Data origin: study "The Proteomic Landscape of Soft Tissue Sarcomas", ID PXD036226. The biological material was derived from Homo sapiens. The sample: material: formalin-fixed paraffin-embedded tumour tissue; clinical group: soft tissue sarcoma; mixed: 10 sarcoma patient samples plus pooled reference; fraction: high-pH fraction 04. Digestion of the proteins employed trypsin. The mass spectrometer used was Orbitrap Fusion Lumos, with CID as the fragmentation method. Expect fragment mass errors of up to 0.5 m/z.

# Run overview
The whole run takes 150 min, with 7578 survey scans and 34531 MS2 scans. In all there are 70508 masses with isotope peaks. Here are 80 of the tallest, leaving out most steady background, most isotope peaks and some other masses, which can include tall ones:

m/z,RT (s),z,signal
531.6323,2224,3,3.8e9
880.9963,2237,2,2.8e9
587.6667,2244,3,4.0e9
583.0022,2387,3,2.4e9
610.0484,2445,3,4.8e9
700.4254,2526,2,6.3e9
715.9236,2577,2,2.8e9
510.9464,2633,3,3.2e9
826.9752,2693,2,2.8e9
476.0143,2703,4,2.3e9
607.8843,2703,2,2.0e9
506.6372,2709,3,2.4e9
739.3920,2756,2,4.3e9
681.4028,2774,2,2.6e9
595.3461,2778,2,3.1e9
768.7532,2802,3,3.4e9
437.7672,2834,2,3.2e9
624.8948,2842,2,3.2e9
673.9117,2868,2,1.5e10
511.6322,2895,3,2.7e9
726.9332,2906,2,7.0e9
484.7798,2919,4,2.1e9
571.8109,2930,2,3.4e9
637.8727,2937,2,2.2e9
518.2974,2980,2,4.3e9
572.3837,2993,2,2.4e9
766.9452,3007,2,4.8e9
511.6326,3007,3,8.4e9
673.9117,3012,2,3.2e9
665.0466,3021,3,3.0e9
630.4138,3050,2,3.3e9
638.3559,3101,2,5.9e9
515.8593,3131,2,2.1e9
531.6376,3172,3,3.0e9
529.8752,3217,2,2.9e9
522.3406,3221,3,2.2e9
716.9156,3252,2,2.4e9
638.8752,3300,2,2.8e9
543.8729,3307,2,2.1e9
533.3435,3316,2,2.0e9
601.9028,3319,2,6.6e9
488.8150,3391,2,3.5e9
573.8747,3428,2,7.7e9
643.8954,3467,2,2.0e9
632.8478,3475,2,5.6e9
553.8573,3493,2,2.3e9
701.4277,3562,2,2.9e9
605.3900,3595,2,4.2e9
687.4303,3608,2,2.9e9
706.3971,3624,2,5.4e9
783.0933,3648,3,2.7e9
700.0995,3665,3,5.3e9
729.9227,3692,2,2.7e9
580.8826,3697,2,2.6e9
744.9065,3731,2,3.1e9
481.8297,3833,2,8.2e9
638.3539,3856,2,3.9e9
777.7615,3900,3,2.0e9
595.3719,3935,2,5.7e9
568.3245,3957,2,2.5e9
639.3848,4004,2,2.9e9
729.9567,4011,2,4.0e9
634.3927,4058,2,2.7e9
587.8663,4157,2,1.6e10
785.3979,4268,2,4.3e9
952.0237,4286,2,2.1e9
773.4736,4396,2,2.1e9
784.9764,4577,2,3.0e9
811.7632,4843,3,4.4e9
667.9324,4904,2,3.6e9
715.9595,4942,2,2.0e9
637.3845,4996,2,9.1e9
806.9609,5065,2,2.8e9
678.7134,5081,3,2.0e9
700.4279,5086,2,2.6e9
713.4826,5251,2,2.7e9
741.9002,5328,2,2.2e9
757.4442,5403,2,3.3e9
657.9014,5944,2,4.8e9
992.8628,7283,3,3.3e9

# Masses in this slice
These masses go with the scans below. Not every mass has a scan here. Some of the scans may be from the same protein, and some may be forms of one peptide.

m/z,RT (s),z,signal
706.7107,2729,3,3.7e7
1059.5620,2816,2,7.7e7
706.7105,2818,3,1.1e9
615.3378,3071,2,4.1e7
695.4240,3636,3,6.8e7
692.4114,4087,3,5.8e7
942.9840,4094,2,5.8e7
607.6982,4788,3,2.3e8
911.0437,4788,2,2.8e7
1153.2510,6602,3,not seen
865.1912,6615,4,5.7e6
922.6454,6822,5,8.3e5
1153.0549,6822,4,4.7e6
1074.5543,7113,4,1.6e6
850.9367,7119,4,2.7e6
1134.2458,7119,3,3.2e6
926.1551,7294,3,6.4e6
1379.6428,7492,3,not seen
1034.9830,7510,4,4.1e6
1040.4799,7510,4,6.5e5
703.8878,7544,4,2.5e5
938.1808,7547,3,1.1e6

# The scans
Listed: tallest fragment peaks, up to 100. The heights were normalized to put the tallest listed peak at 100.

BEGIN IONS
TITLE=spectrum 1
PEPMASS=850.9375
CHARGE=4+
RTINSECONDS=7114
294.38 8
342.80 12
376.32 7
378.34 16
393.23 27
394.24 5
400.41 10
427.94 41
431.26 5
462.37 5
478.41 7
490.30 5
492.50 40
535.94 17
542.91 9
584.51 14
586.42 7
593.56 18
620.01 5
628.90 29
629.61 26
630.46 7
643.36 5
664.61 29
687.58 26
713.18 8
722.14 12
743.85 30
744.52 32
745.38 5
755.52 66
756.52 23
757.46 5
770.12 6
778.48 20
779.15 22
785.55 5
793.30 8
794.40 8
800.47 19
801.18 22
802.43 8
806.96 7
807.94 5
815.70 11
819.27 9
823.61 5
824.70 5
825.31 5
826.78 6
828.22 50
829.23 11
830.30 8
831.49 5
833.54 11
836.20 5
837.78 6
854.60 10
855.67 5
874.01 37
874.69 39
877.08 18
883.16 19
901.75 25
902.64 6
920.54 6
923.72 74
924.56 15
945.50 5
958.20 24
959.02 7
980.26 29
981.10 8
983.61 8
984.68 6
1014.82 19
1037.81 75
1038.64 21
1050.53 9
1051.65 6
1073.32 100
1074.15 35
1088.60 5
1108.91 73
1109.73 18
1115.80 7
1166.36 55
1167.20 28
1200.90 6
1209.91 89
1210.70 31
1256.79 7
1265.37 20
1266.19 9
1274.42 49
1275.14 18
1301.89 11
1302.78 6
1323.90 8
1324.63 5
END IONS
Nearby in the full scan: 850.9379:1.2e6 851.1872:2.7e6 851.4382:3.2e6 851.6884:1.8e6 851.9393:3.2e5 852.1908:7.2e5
Proposed peptide: [TMT6plex]-YPPPAVESDAADIVFLIDSSEGVRPDGFAH 0.99
Peak assignments:
y20^2	1073.32
y23^2	1209.91
y19^2	1037.81
y17^2	923.72
y21^2	1108.91
b5	755.52
y22^2	1166.36
y24^2	1274.42
b6^2	427.94
b7^2	492.50
y16^2	874.01
y14^2	743.85
y18^2	980.26
b1	393.23
y13^2	687.58
b15^2	901.75
b16^2	958.20
b5 13C	756.52
y25^3	883.16
b17^2	1014.82
y15^2	800.47
b23^2	1301.89
b6	854.60
y7^2	400.41
y10^2	542.91
b7	983.61
y25^2	1323.90
b19^2	1115.80
y11^2	586.42
b10	1256.79
y9^2	478.41
b7 13C	984.68
b6 13C	855.67
y6	643.36
a2	462.37
b2	490.30
y4	431.26
b1 13C	394.24

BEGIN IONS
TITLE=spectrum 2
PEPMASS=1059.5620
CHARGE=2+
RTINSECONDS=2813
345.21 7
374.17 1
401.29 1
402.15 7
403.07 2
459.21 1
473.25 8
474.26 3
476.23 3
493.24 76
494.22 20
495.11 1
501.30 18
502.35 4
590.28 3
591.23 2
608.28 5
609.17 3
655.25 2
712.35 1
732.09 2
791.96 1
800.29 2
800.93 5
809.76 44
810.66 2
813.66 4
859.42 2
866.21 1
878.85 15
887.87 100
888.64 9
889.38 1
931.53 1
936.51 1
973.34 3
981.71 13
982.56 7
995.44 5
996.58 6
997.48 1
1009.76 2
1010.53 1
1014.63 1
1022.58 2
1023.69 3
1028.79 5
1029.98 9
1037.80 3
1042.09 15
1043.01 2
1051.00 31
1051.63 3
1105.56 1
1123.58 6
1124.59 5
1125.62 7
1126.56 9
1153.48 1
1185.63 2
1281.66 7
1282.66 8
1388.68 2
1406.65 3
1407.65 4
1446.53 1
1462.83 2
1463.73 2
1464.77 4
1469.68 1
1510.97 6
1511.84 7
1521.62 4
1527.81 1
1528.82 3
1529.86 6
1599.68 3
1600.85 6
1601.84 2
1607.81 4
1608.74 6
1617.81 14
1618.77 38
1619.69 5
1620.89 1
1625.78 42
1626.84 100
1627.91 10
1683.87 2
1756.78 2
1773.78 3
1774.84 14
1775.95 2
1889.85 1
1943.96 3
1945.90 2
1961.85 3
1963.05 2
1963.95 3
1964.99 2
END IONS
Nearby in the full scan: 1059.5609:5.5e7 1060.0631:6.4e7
Proposed peptide: [TMT6plex]-DGVPGGPGETGK[TMT6plex]N[Deamidated]GGFGR 0.99
Peak assignments:
y17^2	887.87
y5	493.24
y15^2	809.76
b13	1625.78
prec-H2O^2	1051.00
y5 13C	494.22
b3	501.30
y17-H2O^2 or y17-NH3^2	878.85
y15	1617.81
a3	473.25
b2	402.15
b1	345.21
a11	1125.62
y9	1123.58
b13-NH3	1608.74
y15-NH3	1600.85
y6	608.28
y9 13C	1124.59
b9	995.44
b3 13C	502.35
b13-H2O	1607.81
y5-NH3	476.23
y12	1406.65
y6-H2O	590.28
y17	1773.78
b17	1943.96
y17-NH3	1756.78
y15-NH3 13C	1601.84
y13	1463.73
y8	1022.58
b2 13C	403.07
b6	712.35

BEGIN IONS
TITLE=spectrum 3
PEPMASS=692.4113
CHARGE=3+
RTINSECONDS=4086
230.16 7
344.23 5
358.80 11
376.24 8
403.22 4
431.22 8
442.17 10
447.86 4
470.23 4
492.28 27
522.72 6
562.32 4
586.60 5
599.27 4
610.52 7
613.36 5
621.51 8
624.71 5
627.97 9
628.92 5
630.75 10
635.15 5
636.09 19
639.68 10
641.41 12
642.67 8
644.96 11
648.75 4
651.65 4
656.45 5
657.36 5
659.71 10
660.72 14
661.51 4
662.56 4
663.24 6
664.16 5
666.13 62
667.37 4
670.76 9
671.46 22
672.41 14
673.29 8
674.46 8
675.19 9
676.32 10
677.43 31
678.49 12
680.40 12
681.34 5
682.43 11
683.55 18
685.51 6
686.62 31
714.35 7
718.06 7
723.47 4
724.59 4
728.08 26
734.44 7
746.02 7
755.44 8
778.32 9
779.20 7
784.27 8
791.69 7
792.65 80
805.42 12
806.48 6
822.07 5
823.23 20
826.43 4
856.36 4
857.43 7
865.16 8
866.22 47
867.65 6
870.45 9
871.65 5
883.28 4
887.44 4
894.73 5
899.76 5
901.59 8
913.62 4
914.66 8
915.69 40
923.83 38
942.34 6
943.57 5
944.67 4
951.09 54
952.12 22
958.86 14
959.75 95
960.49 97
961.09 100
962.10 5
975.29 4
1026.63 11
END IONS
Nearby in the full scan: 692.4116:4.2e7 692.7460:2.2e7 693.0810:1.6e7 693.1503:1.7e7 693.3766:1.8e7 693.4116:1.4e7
Proposed peptide: [TMT6plex]-GGSPLNTGK[TMT6plex]ALEFVAR 0.99
Peak assignments:
b12^2	792.65
b15^2	951.09
b13^2	866.22
b14^2	915.69
prec-H2O^3	686.62
y4	492.28
b11^2	728.08
b10^2	671.46
y13^2	823.23
b9^2	636.09
y10^2	660.72
b5	641.41
y7	805.42
b3	431.22
b6	755.44
y6	734.44
y7 13C	806.48
b2	344.23
b7	856.36
b8	913.62

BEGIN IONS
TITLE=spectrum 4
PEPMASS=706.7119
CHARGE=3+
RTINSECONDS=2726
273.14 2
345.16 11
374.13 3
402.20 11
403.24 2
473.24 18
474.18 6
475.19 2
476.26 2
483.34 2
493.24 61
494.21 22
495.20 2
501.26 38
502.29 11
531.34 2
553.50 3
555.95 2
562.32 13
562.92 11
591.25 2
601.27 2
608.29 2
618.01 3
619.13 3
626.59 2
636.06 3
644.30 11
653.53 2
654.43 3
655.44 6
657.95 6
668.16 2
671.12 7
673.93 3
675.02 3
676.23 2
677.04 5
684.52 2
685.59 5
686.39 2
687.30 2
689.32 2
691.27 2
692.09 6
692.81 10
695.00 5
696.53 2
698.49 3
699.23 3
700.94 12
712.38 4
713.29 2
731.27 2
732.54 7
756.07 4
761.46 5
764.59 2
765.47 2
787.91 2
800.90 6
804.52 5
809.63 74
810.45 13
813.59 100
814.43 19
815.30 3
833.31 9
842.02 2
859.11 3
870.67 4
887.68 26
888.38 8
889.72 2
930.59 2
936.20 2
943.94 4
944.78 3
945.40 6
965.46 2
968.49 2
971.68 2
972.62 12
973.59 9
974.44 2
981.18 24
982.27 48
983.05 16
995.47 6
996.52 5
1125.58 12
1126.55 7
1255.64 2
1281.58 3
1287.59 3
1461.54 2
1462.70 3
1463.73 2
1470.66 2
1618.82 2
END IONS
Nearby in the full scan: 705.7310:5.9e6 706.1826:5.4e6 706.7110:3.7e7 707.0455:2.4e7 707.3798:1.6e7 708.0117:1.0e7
The same neutral mass as scan 2, in a different charge state. The peaks in common include scan 2's b3, b6, b9, y5, y6, y13, y15^2 and y17^2.
Proposed peptide: [TMT6plex]-DGVPGGPGETGK[TMT6plex]N[Deamidated]GGFGR 0.99
Peak assignments:
b13^2	813.59
y15^2	809.63
y5	493.24
b3	501.26
y17^2	887.68
y5 13C	494.21
a3	473.24
y9^2	562.32
b17^2	972.62
a11	1125.58
prec-H2O^3	700.94
b2	402.20
b1	345.16
b3 13C	502.29
b14-H2O^2 or b14-NH3^2	833.31
y13^2	732.54
b9	995.47
b9 13C	996.52
b15^2	870.67
b6	712.38
b12^2	756.07
b16^2	943.94
a2	374.13
y16^2	859.11
y5-NH3	476.26
b2 13C	403.24
b6 13C	713.29
b14^2	842.02
y6	608.29
y13	1463.73

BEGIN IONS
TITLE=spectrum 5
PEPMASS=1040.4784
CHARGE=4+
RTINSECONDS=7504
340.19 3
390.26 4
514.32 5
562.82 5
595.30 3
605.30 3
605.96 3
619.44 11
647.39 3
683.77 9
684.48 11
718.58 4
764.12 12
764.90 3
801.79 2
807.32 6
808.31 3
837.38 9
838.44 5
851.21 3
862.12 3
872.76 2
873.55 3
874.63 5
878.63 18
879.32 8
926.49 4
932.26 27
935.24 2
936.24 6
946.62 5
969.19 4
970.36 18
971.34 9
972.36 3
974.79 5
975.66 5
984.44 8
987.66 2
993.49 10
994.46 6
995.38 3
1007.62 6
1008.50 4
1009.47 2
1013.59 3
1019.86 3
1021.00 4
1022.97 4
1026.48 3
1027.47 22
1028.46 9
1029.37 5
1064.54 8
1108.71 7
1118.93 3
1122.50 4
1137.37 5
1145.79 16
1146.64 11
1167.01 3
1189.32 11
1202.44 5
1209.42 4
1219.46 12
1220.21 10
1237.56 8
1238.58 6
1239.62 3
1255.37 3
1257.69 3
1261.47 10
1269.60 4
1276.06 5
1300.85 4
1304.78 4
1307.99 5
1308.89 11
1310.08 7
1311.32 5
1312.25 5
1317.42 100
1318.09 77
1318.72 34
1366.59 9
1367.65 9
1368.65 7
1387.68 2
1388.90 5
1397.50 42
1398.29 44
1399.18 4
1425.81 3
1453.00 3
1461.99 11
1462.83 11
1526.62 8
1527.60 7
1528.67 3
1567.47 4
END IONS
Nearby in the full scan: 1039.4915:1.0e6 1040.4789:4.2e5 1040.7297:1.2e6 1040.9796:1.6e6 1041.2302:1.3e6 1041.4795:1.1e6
Proposed peptide: [TMT6plex]-C[Carbamidomethyl]PC[Carbamidomethyl]C[Carbamidomethyl]YGPLEC[Carbamidomethyl]PVFPTELAFALDTSEGVNQDTFGR with a sodium ion in place of a proton (+21.982 Da); the site is not settled 0.90
Peak assignments:
y24^2	1317.42
y25^2	1397.50
b6	1027.47
b5	970.36
y21^2	1145.79
b8-H2O or y22^2	1219.46
a3 or b8^2	619.44
y26^2	1461.99
y9	993.49
b9^2	683.77
b21^2	1367.65
b9	1366.59
y7	837.38
b6 13C	1028.46
b5 13C	971.34
y16^2	879.32
b8	1237.56
b10	1526.62
b10 13C	1527.60
y9 13C	994.46
b8 13C	1238.58
b4	807.32
y7 13C	838.44
b1	390.26
y10	1122.50
b4 13C	808.31
b3	647.39
y5	595.30

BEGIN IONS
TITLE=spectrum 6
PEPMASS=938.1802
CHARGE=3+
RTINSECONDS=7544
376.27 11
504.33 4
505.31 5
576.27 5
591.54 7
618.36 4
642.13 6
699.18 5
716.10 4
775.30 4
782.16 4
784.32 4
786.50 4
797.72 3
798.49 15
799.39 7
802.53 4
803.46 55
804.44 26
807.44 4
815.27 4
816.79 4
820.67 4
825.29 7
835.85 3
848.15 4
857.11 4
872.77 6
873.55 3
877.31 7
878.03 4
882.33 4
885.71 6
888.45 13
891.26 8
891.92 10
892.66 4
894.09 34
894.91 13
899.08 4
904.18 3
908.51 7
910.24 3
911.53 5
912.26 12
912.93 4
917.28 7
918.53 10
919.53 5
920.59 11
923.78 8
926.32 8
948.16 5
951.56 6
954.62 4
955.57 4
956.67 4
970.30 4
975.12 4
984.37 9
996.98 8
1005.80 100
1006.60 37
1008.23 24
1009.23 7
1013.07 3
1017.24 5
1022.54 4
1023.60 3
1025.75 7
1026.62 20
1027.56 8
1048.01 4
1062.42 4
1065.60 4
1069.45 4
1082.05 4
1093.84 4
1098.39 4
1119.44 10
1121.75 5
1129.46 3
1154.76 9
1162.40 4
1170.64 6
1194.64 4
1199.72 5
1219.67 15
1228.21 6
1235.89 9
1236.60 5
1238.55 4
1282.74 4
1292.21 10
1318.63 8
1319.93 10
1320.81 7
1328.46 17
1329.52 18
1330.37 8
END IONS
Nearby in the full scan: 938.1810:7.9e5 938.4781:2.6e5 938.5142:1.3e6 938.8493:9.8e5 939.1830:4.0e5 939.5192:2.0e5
Proposed peptide: [TMT6plex]-LNLLDLDYELAEQLDNIAEK[TMT6plex] with a sodium ion in place of a proton (+21.982 Da) (unlocalised) 0.90
Peak assignments:
b15^2	1005.80
y5	803.46
y13^2	894.09
y5 13C	804.44
y15^2	1008.23
b7	1026.62
b5	798.49
y1	376.27
b17^2	1119.44
b18^2	1154.76
y19^2	1235.89
b9	1318.63
b7 13C	1027.56
b5 13C	799.39
y2	505.31
b6	911.53
y3	576.27

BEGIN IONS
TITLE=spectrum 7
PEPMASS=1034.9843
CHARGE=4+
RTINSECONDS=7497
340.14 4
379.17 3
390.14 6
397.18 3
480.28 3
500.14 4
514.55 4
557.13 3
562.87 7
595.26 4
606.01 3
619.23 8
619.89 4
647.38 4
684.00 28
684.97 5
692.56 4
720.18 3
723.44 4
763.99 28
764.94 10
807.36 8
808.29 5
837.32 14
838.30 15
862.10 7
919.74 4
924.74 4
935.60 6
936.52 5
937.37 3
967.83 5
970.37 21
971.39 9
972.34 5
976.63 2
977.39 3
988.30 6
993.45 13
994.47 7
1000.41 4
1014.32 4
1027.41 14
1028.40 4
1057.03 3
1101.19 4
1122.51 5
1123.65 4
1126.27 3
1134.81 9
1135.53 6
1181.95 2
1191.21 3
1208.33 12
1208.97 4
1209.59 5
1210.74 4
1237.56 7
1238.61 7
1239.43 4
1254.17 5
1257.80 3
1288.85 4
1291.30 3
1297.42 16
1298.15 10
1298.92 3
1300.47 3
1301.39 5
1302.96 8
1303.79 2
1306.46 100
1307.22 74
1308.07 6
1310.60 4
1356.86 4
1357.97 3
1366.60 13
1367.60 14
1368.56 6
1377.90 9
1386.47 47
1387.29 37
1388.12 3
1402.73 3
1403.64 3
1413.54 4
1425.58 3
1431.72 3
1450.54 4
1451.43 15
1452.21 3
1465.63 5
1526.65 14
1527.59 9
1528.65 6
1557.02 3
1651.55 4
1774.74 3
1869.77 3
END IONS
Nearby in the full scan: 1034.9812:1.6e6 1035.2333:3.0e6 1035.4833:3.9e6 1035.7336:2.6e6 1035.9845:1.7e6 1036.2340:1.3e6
Compared with scan 5, the neutral mass is about 21.98 Da lighter. The peaks in common include scan 5's b8, b9, b9^2, b10, y5, y7, y9 and y10. Shifted by that mass, divided by the ion's charge: that scan's y21^2 to 1134.81, y24^2 to 1306.46, y25^2 to 1386.47.
Proposed peptide: [TMT6plex]-C[Carbamidomethyl]PC[Carbamidomethyl]C[Carbamidomethyl]YGPLEC[Carbamidomethyl]PVFPTELAFALDTSEGVNQDTFGR 0.99
Peak assignments:
y24^2	1306.46
y25^2	1386.47
b9^2	684.00
b10^2	763.99
b5	970.37
y24-H2O^2	1297.42
y7	837.32
b6	1027.41
b10	1526.65
y9	993.45
b9	1366.60
y22^2	1208.33
b10 13C	1527.59
y21^2	1134.81
b5 13C	971.39
y25-NH3^2	1377.90
b4	807.36
y9 13C	994.47
b8	1237.56
b8 13C	1238.61
b1	390.14
y10	1122.51
b4 13C	808.29
y11	1209.59
y5	595.26
y6	723.44
b6 13C	1028.40
y12	1310.60
b3	647.38
y11 13C	1210.74
y10 13C	1123.65
y23^2	1257.80
y13	1425.58
b13	1869.77
b18^2	1191.21
y4	480.28
y3	379.17

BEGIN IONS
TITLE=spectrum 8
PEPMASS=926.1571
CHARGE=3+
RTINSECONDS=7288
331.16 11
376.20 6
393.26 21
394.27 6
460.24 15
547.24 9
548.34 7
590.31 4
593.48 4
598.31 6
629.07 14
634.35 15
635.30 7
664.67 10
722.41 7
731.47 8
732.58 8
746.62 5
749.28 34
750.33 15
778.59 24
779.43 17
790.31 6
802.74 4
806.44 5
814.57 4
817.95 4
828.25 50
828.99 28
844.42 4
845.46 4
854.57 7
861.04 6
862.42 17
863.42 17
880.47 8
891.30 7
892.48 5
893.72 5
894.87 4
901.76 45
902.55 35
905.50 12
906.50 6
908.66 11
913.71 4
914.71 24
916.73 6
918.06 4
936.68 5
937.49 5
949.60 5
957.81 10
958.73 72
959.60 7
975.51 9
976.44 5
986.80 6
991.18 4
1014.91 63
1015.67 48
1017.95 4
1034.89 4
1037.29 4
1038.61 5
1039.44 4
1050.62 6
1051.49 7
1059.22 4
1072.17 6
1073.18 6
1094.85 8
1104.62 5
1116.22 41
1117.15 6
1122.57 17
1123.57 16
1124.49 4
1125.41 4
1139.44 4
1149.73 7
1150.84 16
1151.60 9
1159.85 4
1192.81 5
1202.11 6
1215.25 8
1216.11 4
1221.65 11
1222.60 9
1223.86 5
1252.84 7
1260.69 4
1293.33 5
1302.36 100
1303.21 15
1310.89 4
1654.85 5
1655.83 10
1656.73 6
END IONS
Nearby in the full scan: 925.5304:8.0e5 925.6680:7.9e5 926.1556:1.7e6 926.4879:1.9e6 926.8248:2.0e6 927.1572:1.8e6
Relative to scan 1, the neutral mass is about 624.27 Da lighter. Recurring here: that scan's b1, b6, b15^2, b16^2 and b17^2.
Proposed peptide: [TMT6plex]-YPPPAVESDAADIVFLIDSSEGVR 0.90
Peak assignments:
b17^2	1014.91
b14^2	828.25
b15^2	901.76
y7	749.28
b13^2	778.59
b1	393.26
y10	1122.57
y8	862.42
y7 13C	750.33
y6	634.35
y4	460.24
b10^2	629.07
y3	331.16
y11	1221.65
b16^2	957.81
y9	975.51
y5	547.24
y11 13C	1222.60
b6	854.57
y6 13C	635.30
b1 13C	394.27
b18^2	1072.17
y10-H2O	1104.62
y9 13C	976.44
y23^2	1192.81
b14	1654.85
y8-H2O	844.42

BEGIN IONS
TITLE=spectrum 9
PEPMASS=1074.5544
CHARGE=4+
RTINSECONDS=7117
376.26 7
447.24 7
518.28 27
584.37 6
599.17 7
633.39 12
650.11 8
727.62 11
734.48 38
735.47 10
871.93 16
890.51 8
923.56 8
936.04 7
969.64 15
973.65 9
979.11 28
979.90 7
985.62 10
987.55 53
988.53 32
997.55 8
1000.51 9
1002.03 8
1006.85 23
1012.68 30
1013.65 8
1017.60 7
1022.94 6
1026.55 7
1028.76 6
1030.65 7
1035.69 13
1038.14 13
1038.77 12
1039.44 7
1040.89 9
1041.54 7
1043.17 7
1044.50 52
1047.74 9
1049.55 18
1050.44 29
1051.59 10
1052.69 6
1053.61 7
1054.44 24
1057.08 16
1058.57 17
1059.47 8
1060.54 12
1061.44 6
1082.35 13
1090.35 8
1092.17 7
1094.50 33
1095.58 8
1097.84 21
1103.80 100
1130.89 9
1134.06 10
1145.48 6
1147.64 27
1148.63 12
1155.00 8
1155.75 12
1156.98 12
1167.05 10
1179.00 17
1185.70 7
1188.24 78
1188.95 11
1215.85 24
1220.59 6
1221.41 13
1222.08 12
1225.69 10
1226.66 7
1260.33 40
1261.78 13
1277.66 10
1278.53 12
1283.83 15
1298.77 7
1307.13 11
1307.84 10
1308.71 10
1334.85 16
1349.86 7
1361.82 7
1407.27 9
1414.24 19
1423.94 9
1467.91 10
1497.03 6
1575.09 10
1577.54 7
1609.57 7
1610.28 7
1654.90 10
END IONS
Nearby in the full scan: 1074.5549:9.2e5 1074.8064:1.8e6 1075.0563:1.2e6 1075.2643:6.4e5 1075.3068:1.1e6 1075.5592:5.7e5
Proposed peptide: [TMT6plex]-VGNVQELSELSEQVLETLHDAM[Oxidation]HETLC[Carbamidomethyl]PGVTDAAK[TMT6plex] 0.99
Peak assignments:
b27^3	1103.80
b30^3	1188.24
y8	987.55
y5	734.48
y8 13C	988.53
b25^3	1012.68
b26^3	1050.44
b24^3	979.11
y3	518.28
y9	1147.64
y17^2	1049.55
b22^2	1334.85
b7	969.64
b33^3	1283.83
y20^2	1221.41
y19^2	1156.98
y9 13C	1148.63
y4	633.39
b5	727.62
y21^2	1277.66
b26^2	1575.09
b20^2	1225.69
b24^2	1467.91
b27^2 or y28-H2O^2	1654.90
y5 13C	735.47
y15^2	923.56
y7	890.51
b10	1298.77
y2	447.24
y11	1361.82
y1	376.26
b17^2	1043.17
b9	1185.70

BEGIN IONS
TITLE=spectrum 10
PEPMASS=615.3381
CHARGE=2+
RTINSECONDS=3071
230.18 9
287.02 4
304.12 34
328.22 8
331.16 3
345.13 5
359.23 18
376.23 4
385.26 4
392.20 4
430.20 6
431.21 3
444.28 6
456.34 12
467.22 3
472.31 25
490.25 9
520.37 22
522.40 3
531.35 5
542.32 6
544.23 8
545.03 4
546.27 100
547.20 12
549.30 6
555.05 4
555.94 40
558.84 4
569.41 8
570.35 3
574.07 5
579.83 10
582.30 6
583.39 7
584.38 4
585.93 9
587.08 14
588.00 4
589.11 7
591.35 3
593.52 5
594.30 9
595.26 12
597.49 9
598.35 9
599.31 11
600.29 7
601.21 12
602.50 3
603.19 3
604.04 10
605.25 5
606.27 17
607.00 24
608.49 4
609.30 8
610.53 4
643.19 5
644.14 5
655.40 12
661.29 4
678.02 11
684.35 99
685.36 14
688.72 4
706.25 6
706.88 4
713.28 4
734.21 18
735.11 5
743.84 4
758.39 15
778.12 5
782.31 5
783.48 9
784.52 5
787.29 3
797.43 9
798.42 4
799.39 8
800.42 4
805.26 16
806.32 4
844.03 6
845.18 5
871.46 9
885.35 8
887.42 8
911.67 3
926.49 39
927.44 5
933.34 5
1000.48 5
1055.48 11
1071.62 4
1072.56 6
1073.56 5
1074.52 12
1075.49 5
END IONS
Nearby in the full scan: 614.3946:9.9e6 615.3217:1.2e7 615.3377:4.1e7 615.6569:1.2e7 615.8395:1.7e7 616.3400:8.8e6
Proposed peptide: [TMT6plex]-ELPN[Deamidated]IEER 0.99
Peak assignments:
y4	546.27
b4	684.35
b6	926.49
y2	304.12
b2	472.31
b1	359.23
prec-H2O^2	606.27
y6	758.39
b4 13C	685.36
y4 13C	547.20
b7	1055.48
b5	797.43
y7	871.46
b3	569.41
a2	444.28
b6 13C	927.44
b5 13C	798.42
y5	661.29
b3 13C	570.35

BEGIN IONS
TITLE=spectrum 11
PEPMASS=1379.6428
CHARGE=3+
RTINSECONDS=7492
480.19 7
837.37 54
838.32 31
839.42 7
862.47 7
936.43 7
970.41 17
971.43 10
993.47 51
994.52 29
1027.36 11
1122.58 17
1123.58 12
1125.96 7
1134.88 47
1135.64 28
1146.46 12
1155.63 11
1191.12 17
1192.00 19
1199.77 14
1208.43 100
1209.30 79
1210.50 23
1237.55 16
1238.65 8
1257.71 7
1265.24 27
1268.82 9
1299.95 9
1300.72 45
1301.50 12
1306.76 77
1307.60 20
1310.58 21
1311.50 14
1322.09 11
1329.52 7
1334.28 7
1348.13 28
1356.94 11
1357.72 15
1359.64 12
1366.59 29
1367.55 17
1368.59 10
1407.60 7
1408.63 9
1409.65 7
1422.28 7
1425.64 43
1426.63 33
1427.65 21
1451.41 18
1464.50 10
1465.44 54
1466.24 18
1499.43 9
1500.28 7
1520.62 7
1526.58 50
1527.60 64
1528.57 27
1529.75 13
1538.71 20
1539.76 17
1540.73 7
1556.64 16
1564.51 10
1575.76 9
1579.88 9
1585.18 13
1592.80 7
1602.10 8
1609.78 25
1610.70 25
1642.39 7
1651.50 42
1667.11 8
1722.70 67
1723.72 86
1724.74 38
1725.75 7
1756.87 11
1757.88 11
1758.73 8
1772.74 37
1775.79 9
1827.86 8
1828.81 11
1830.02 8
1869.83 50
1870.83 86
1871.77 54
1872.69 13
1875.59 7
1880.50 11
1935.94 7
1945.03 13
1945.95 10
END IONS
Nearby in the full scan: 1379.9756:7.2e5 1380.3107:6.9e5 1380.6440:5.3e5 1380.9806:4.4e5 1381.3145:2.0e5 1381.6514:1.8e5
Same neutral mass as scan 7, in a different charge state and at about the same time. Recurring here: scan 7's y7, y9, y10, y12, y13, y21^2, y22^2 and y23^2.
Proposed peptide: [TMT6plex]-C[Carbamidomethyl]PC[Carbamidomethyl]C[Carbamidomethyl]YGPLEC[Carbamidomethyl]PVFPTELAFALDTSEGVNQDTFGR 0.99
Peak assignments:
y22^2	1208.43
b12 13C	1723.72
b31-H2O^2	1870.83
b12	1722.70
y7	837.37
y9	993.47
b10	1526.58
b13	1869.83
y21^2	1134.88
y13	1425.64
y13 13C	1426.63
y7 13C	838.32
y9 13C	994.52
b9	1366.59
y15	1609.78
y15 13C	1610.70
y12	1310.58
y14	1538.71
y10	1122.58
y14 13C	1539.76
b9 13C	1367.55
b18^2	1191.12
b5	970.41
b8	1237.55
y12 13C	1311.50
b17-H2O^2	1146.46
y10 13C	1123.58
b6	1027.36
y16	1756.87
b21^2	1356.94
y16 13C	1757.88
b17^2	1155.63
b5 13C	971.43
y13-NH3	1408.63
b20^2	1299.95
b8 13C	1238.65
y17	1827.86
y8	936.43
y14-H2O	1520.62
y23^2	1257.71
y13-NH3 13C	1409.65
y13-H2O	1407.60
y4	480.19

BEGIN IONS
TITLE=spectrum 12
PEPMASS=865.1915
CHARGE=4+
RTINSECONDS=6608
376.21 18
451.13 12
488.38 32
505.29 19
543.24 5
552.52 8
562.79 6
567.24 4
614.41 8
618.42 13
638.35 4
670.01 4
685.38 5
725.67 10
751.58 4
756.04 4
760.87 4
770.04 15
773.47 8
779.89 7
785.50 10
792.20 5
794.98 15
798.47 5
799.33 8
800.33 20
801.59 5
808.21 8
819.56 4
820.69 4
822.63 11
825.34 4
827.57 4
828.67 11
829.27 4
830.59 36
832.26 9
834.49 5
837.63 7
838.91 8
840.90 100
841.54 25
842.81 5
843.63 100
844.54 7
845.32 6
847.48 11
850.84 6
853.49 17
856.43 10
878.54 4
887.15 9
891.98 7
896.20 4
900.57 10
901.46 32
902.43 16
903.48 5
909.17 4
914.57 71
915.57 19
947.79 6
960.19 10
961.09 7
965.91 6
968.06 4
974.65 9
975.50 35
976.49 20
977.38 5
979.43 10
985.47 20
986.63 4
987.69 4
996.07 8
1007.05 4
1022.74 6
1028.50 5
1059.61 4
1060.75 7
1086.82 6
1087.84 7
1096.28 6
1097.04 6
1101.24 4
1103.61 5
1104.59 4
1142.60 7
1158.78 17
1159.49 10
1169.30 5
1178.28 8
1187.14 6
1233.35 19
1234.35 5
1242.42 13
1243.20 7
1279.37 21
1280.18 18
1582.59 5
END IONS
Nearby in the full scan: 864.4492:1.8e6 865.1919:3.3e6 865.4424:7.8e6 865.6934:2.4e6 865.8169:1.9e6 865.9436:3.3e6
Proposed peptide: [TMT6plex]-VSVVAN[Deamidated]TPSGPVEAFDFDEYQPEMLEK[TMT6plex] 0.95
Peak assignments:
b15^2	843.63
y6	975.50
y6^2	488.38
b7	901.46
y20^2	1279.37
y6 13C	976.49
b6	800.33
y2	505.29
y1	376.21
y17^2	1158.78
b7 13C	902.43
b14^2	770.04
y3	618.42
b21^2	1242.42
b17^2	974.65
y12^2	887.15
y7^2	552.52
b4	614.41
y14^2	996.07
b10	1142.60
y18^2	1187.14
b5	685.38
y7	1103.61
b14-H2O^2	760.87
y7 13C	1104.59
y5	878.54

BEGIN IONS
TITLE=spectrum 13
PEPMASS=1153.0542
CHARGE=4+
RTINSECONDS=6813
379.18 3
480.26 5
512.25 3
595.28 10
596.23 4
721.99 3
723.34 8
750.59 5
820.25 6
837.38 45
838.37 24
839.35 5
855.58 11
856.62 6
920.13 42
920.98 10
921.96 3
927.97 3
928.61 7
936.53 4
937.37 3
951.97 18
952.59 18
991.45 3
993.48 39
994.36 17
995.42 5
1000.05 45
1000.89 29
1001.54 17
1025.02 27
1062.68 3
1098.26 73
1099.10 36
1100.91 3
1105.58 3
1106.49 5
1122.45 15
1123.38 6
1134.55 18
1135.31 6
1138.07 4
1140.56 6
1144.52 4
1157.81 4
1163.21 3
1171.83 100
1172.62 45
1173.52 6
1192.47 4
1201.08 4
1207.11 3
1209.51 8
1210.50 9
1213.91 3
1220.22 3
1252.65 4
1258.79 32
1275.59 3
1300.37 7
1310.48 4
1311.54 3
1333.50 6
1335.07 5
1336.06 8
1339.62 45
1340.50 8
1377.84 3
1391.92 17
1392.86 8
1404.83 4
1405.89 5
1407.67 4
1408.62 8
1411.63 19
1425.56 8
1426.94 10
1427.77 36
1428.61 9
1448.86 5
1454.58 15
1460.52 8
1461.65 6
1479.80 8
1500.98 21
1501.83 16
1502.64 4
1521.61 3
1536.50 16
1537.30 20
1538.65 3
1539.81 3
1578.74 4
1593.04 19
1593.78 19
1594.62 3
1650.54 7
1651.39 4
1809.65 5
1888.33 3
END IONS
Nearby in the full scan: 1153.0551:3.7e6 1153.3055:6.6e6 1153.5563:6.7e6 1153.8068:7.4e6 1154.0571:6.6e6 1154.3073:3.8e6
Relative to scan 7, this peptide measures about 472.28 Da heavier. Shared peaks include scan 7's y5, y6, y7, y9, y10, y11, y12 and y21^2. Moved by the same mass, divided by the ion's charge: that scan's b9^2 to 920.13 (b11^2 here), b10^2 to 1000.05 (b12^2 here), b18^2 to 1426.94 (b20^2 here).
Proposed peptide: [TMT6plex]-DK[TMT6plex]C[Carbamidomethyl]PC[Carbamidomethyl]C[Carbamidomethyl]YGPLEC[Carbamidomethyl]PVFPTELAFALDTSEGVNQDTFGR 0.99
Peak assignments:
b15^2	1171.83
b14^2	1098.26
y7	837.38
b12^2	1000.05
b11^2	920.13
y9	993.48
y7 13C	838.37
b21^2	1500.98
b23^2	1593.04
y21^2	1134.55
b19^2	1391.92
y9 13C	994.36
b22^2	1536.50
y10	1122.45
b10^2	855.58
b20^2	1426.94
y5	595.28
y13-NH3	1408.62
y11	1209.51
y6	723.34
b24^2	1650.54
y10 13C	1123.38
b18^2	1335.07
y4	480.26
b9-H2O	1578.74
y12	1310.48
y8	936.53
y5 13C	596.23
y13-H2O	1407.67
y3	379.18
b7^2	721.99
y14	1538.65
b16^2	1220.22
y10-NH3	1105.58
y14 13C	1539.81
y8 13C	937.37
y12 13C	1311.54

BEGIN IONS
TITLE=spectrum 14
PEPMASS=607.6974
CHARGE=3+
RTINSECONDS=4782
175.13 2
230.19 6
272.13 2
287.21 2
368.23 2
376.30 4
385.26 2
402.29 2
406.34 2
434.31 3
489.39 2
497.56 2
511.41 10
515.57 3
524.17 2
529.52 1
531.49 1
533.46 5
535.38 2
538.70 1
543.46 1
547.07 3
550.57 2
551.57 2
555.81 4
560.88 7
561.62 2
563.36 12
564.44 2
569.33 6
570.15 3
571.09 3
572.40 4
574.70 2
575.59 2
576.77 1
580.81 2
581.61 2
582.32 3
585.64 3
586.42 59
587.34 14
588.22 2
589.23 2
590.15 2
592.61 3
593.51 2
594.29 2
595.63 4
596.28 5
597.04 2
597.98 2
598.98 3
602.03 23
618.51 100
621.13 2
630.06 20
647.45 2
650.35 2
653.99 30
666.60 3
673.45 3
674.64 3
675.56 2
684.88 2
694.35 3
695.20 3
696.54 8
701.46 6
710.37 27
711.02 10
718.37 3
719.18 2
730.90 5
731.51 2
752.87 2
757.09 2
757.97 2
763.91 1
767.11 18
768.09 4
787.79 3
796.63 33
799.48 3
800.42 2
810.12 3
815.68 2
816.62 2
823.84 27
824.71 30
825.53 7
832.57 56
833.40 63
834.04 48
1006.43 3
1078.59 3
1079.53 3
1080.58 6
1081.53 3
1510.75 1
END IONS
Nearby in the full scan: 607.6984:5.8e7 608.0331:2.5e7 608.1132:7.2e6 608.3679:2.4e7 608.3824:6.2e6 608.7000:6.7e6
Proposed peptide: not identified

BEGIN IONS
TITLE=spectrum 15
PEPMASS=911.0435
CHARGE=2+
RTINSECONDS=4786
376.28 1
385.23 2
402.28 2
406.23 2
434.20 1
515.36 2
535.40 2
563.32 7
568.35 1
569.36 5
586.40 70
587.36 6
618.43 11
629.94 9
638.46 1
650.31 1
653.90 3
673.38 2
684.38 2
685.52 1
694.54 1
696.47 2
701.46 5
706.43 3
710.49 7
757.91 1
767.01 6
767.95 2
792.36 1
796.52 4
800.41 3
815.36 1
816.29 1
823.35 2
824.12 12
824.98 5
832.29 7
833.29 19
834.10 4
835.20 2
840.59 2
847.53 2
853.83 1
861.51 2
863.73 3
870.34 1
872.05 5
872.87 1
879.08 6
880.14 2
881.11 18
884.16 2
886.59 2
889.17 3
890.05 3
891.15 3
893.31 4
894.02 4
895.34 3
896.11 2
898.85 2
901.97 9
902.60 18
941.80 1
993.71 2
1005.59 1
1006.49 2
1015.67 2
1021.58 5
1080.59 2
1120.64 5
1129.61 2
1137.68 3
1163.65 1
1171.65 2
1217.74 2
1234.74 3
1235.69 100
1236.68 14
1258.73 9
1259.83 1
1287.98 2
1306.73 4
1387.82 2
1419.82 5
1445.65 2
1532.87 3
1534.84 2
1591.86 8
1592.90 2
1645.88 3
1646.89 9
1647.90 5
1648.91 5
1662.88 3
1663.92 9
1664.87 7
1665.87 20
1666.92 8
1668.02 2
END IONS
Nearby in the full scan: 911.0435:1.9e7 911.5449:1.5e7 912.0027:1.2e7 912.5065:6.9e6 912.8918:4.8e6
Proposed peptide: unassigned

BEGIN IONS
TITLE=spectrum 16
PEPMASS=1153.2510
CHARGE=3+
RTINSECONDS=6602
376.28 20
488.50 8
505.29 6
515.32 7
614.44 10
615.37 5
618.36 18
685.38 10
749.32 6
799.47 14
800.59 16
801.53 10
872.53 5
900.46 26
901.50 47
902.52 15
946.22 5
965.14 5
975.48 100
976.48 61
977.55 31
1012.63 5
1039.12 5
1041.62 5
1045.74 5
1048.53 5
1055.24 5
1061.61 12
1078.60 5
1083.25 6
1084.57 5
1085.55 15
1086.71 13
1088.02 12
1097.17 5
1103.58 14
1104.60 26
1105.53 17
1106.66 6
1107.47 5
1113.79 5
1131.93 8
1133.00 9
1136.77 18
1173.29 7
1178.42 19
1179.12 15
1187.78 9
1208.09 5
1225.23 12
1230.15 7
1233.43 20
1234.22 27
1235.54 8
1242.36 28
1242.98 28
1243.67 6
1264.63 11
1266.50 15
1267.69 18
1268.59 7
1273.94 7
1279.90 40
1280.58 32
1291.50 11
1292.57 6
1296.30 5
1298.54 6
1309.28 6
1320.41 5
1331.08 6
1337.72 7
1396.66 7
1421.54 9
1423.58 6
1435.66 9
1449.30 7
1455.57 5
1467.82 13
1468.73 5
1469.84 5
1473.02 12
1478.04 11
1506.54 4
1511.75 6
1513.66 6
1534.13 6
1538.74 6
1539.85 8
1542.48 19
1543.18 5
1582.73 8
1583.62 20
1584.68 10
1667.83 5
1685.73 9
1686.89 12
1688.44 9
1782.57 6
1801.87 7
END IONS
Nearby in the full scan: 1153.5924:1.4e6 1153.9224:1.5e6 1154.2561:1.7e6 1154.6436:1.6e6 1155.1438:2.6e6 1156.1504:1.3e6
Proposed peptide: [TMT6plex]-VSVVANTPSGPVEAFDFDEYQ[Deamidated]PEMLEK[TMT6plex] 0.50; or [TMT6plex]-VSVVAN[Deamidated]TPSGPVEAFDFDEYQPEMLEK[TMT6plex] 0.10
The doubt is over which residue is modified.
Peak assignments (best match):
y6	975.48
y6 13C	976.48
y20^2	1279.90
b21^2	1242.36
y7	1104.60
b7 or b16^2	900.46
y1	376.28
y8	1267.69
y3	618.36
y7 13C	1105.53
b6	799.47
b5	685.38
b4	614.44
y18^2	1187.78
b3	515.32
y8 13C	1268.59
y9	1396.66
b12	1337.72
y10	1511.75
y2	505.29
y4	749.32
b17-H2O^2	965.14
a7	872.53
b4 13C	615.37
b9	1084.57
b15-NH3	1667.83

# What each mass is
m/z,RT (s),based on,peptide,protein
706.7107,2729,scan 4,[TMT6plex]-DGVPGGPGETGK[TMT6plex]N[Deamidated]GGFGR,COL6A3
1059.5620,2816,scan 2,[TMT6plex]-DGVPGGPGETGK[TMT6plex]N[Deamidated]GGFGR,COL6A3
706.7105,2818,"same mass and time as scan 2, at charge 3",[TMT6plex]-DGVPGGPGETGK[TMT6plex]N[Deamidated]GGFGR,COL6A3
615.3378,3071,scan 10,[TMT6plex]-ELPN[Deamidated]IEER,COL6A3
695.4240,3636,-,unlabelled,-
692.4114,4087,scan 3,[TMT6plex]-GGSPLNTGK[TMT6plex]ALEFVAR,COL6A3
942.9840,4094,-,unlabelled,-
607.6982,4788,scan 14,unlabelled,-
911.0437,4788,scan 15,unlabelled,-
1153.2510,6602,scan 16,[TMT6plex]-VSVVANTPSGPVEAFDFDEYQ[Deamidated]PEMLEK[TMT6plex] (only a guess),"COL6A3, if the peptide is right"
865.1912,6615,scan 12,[TMT6plex]-VSVVAN[Deamidated]TPSGPVEAFDFDEYQPEMLEK[TMT6plex],COL6A3
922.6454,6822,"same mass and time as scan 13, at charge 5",[TMT6plex]-DK[TMT6plex]C[Carbamidomethyl]PC[Carbamidomethyl]C[Carbamidomethyl]YGPLEC[Carbamidomethyl]PVFPTELAFALDTSEGVNQDTFGR,COL6A3
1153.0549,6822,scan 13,[TMT6plex]-DK[TMT6plex]C[Carbamidomethyl]PC[Carbamidomethyl]C[Carbamidomethyl]YGPLEC[Carbamidomethyl]PVFPTELAFALDTSEGVNQDTFGR,COL6A3
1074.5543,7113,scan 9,[TMT6plex]-VGNVQELSELSEQVLETLHDAM[Oxidation]HETLC[Carbamidomethyl]PGVTDAAK[TMT6plex],COL6A3
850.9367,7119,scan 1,[TMT6plex]-YPPPAVESDAADIVFLIDSSEGVRPDGFAH,COL6A3
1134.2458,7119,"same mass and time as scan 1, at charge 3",[TMT6plex]-YPPPAVESDAADIVFLIDSSEGVRPDGFAH,COL6A3
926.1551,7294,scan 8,[TMT6plex]-YPPPAVESDAADIVFLIDSSEGVR,COL6A3
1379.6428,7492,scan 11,[TMT6plex]-C[Carbamidomethyl]PC[Carbamidomethyl]C[Carbamidomethyl]YGPLEC[Carbamidomethyl]PVFPTELAFALDTSEGVNQDTFGR,COL6A3
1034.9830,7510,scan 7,[TMT6plex]-C[Carbamidomethyl]PC[Carbamidomethyl]C[Carbamidomethyl]YGPLEC[Carbamidomethyl]PVFPTELAFALDTSEGVNQDTFGR,COL6A3
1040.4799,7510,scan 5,[TMT6plex]-C[Carbamidomethyl]PC[Carbamidomethyl]C[Carbamidomethyl]YGPLEC[Carbamidomethyl]PVFPTELAFALDTSEGVNQDTFGR + a sodium ion in place of a proton (+21.982 Da) (site open),COL6A3
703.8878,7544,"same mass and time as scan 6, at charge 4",[TMT6plex]-LNLLDLDYELAEQLDNIAEK[TMT6plex] with a sodium ion in place of a proton (+21.982 Da) (unlocalised),COL6A3
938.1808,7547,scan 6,"[TMT6plex]-LNLLDLDYELAEQLDNIAEK[TMT6plex] and a sodium ion in place of a proton (+21.982 Da), position not fixed by the fragments",COL6A3

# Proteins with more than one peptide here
- Scans 1, 2, 3, 4, 5, 6, 7, 8, 9, 10, 11, 12 and 13: 10 peptides of Collagen alpha-3(VI) chain (COL6A3, P12111). These scans cover residues 1425-1454, 1510-1525, 1601-1608, 1799-1833, 1887-1913, 2008-2027, 2185-2202 and 2385-2420 of its 3177 residues. Scan 16 may belong here too.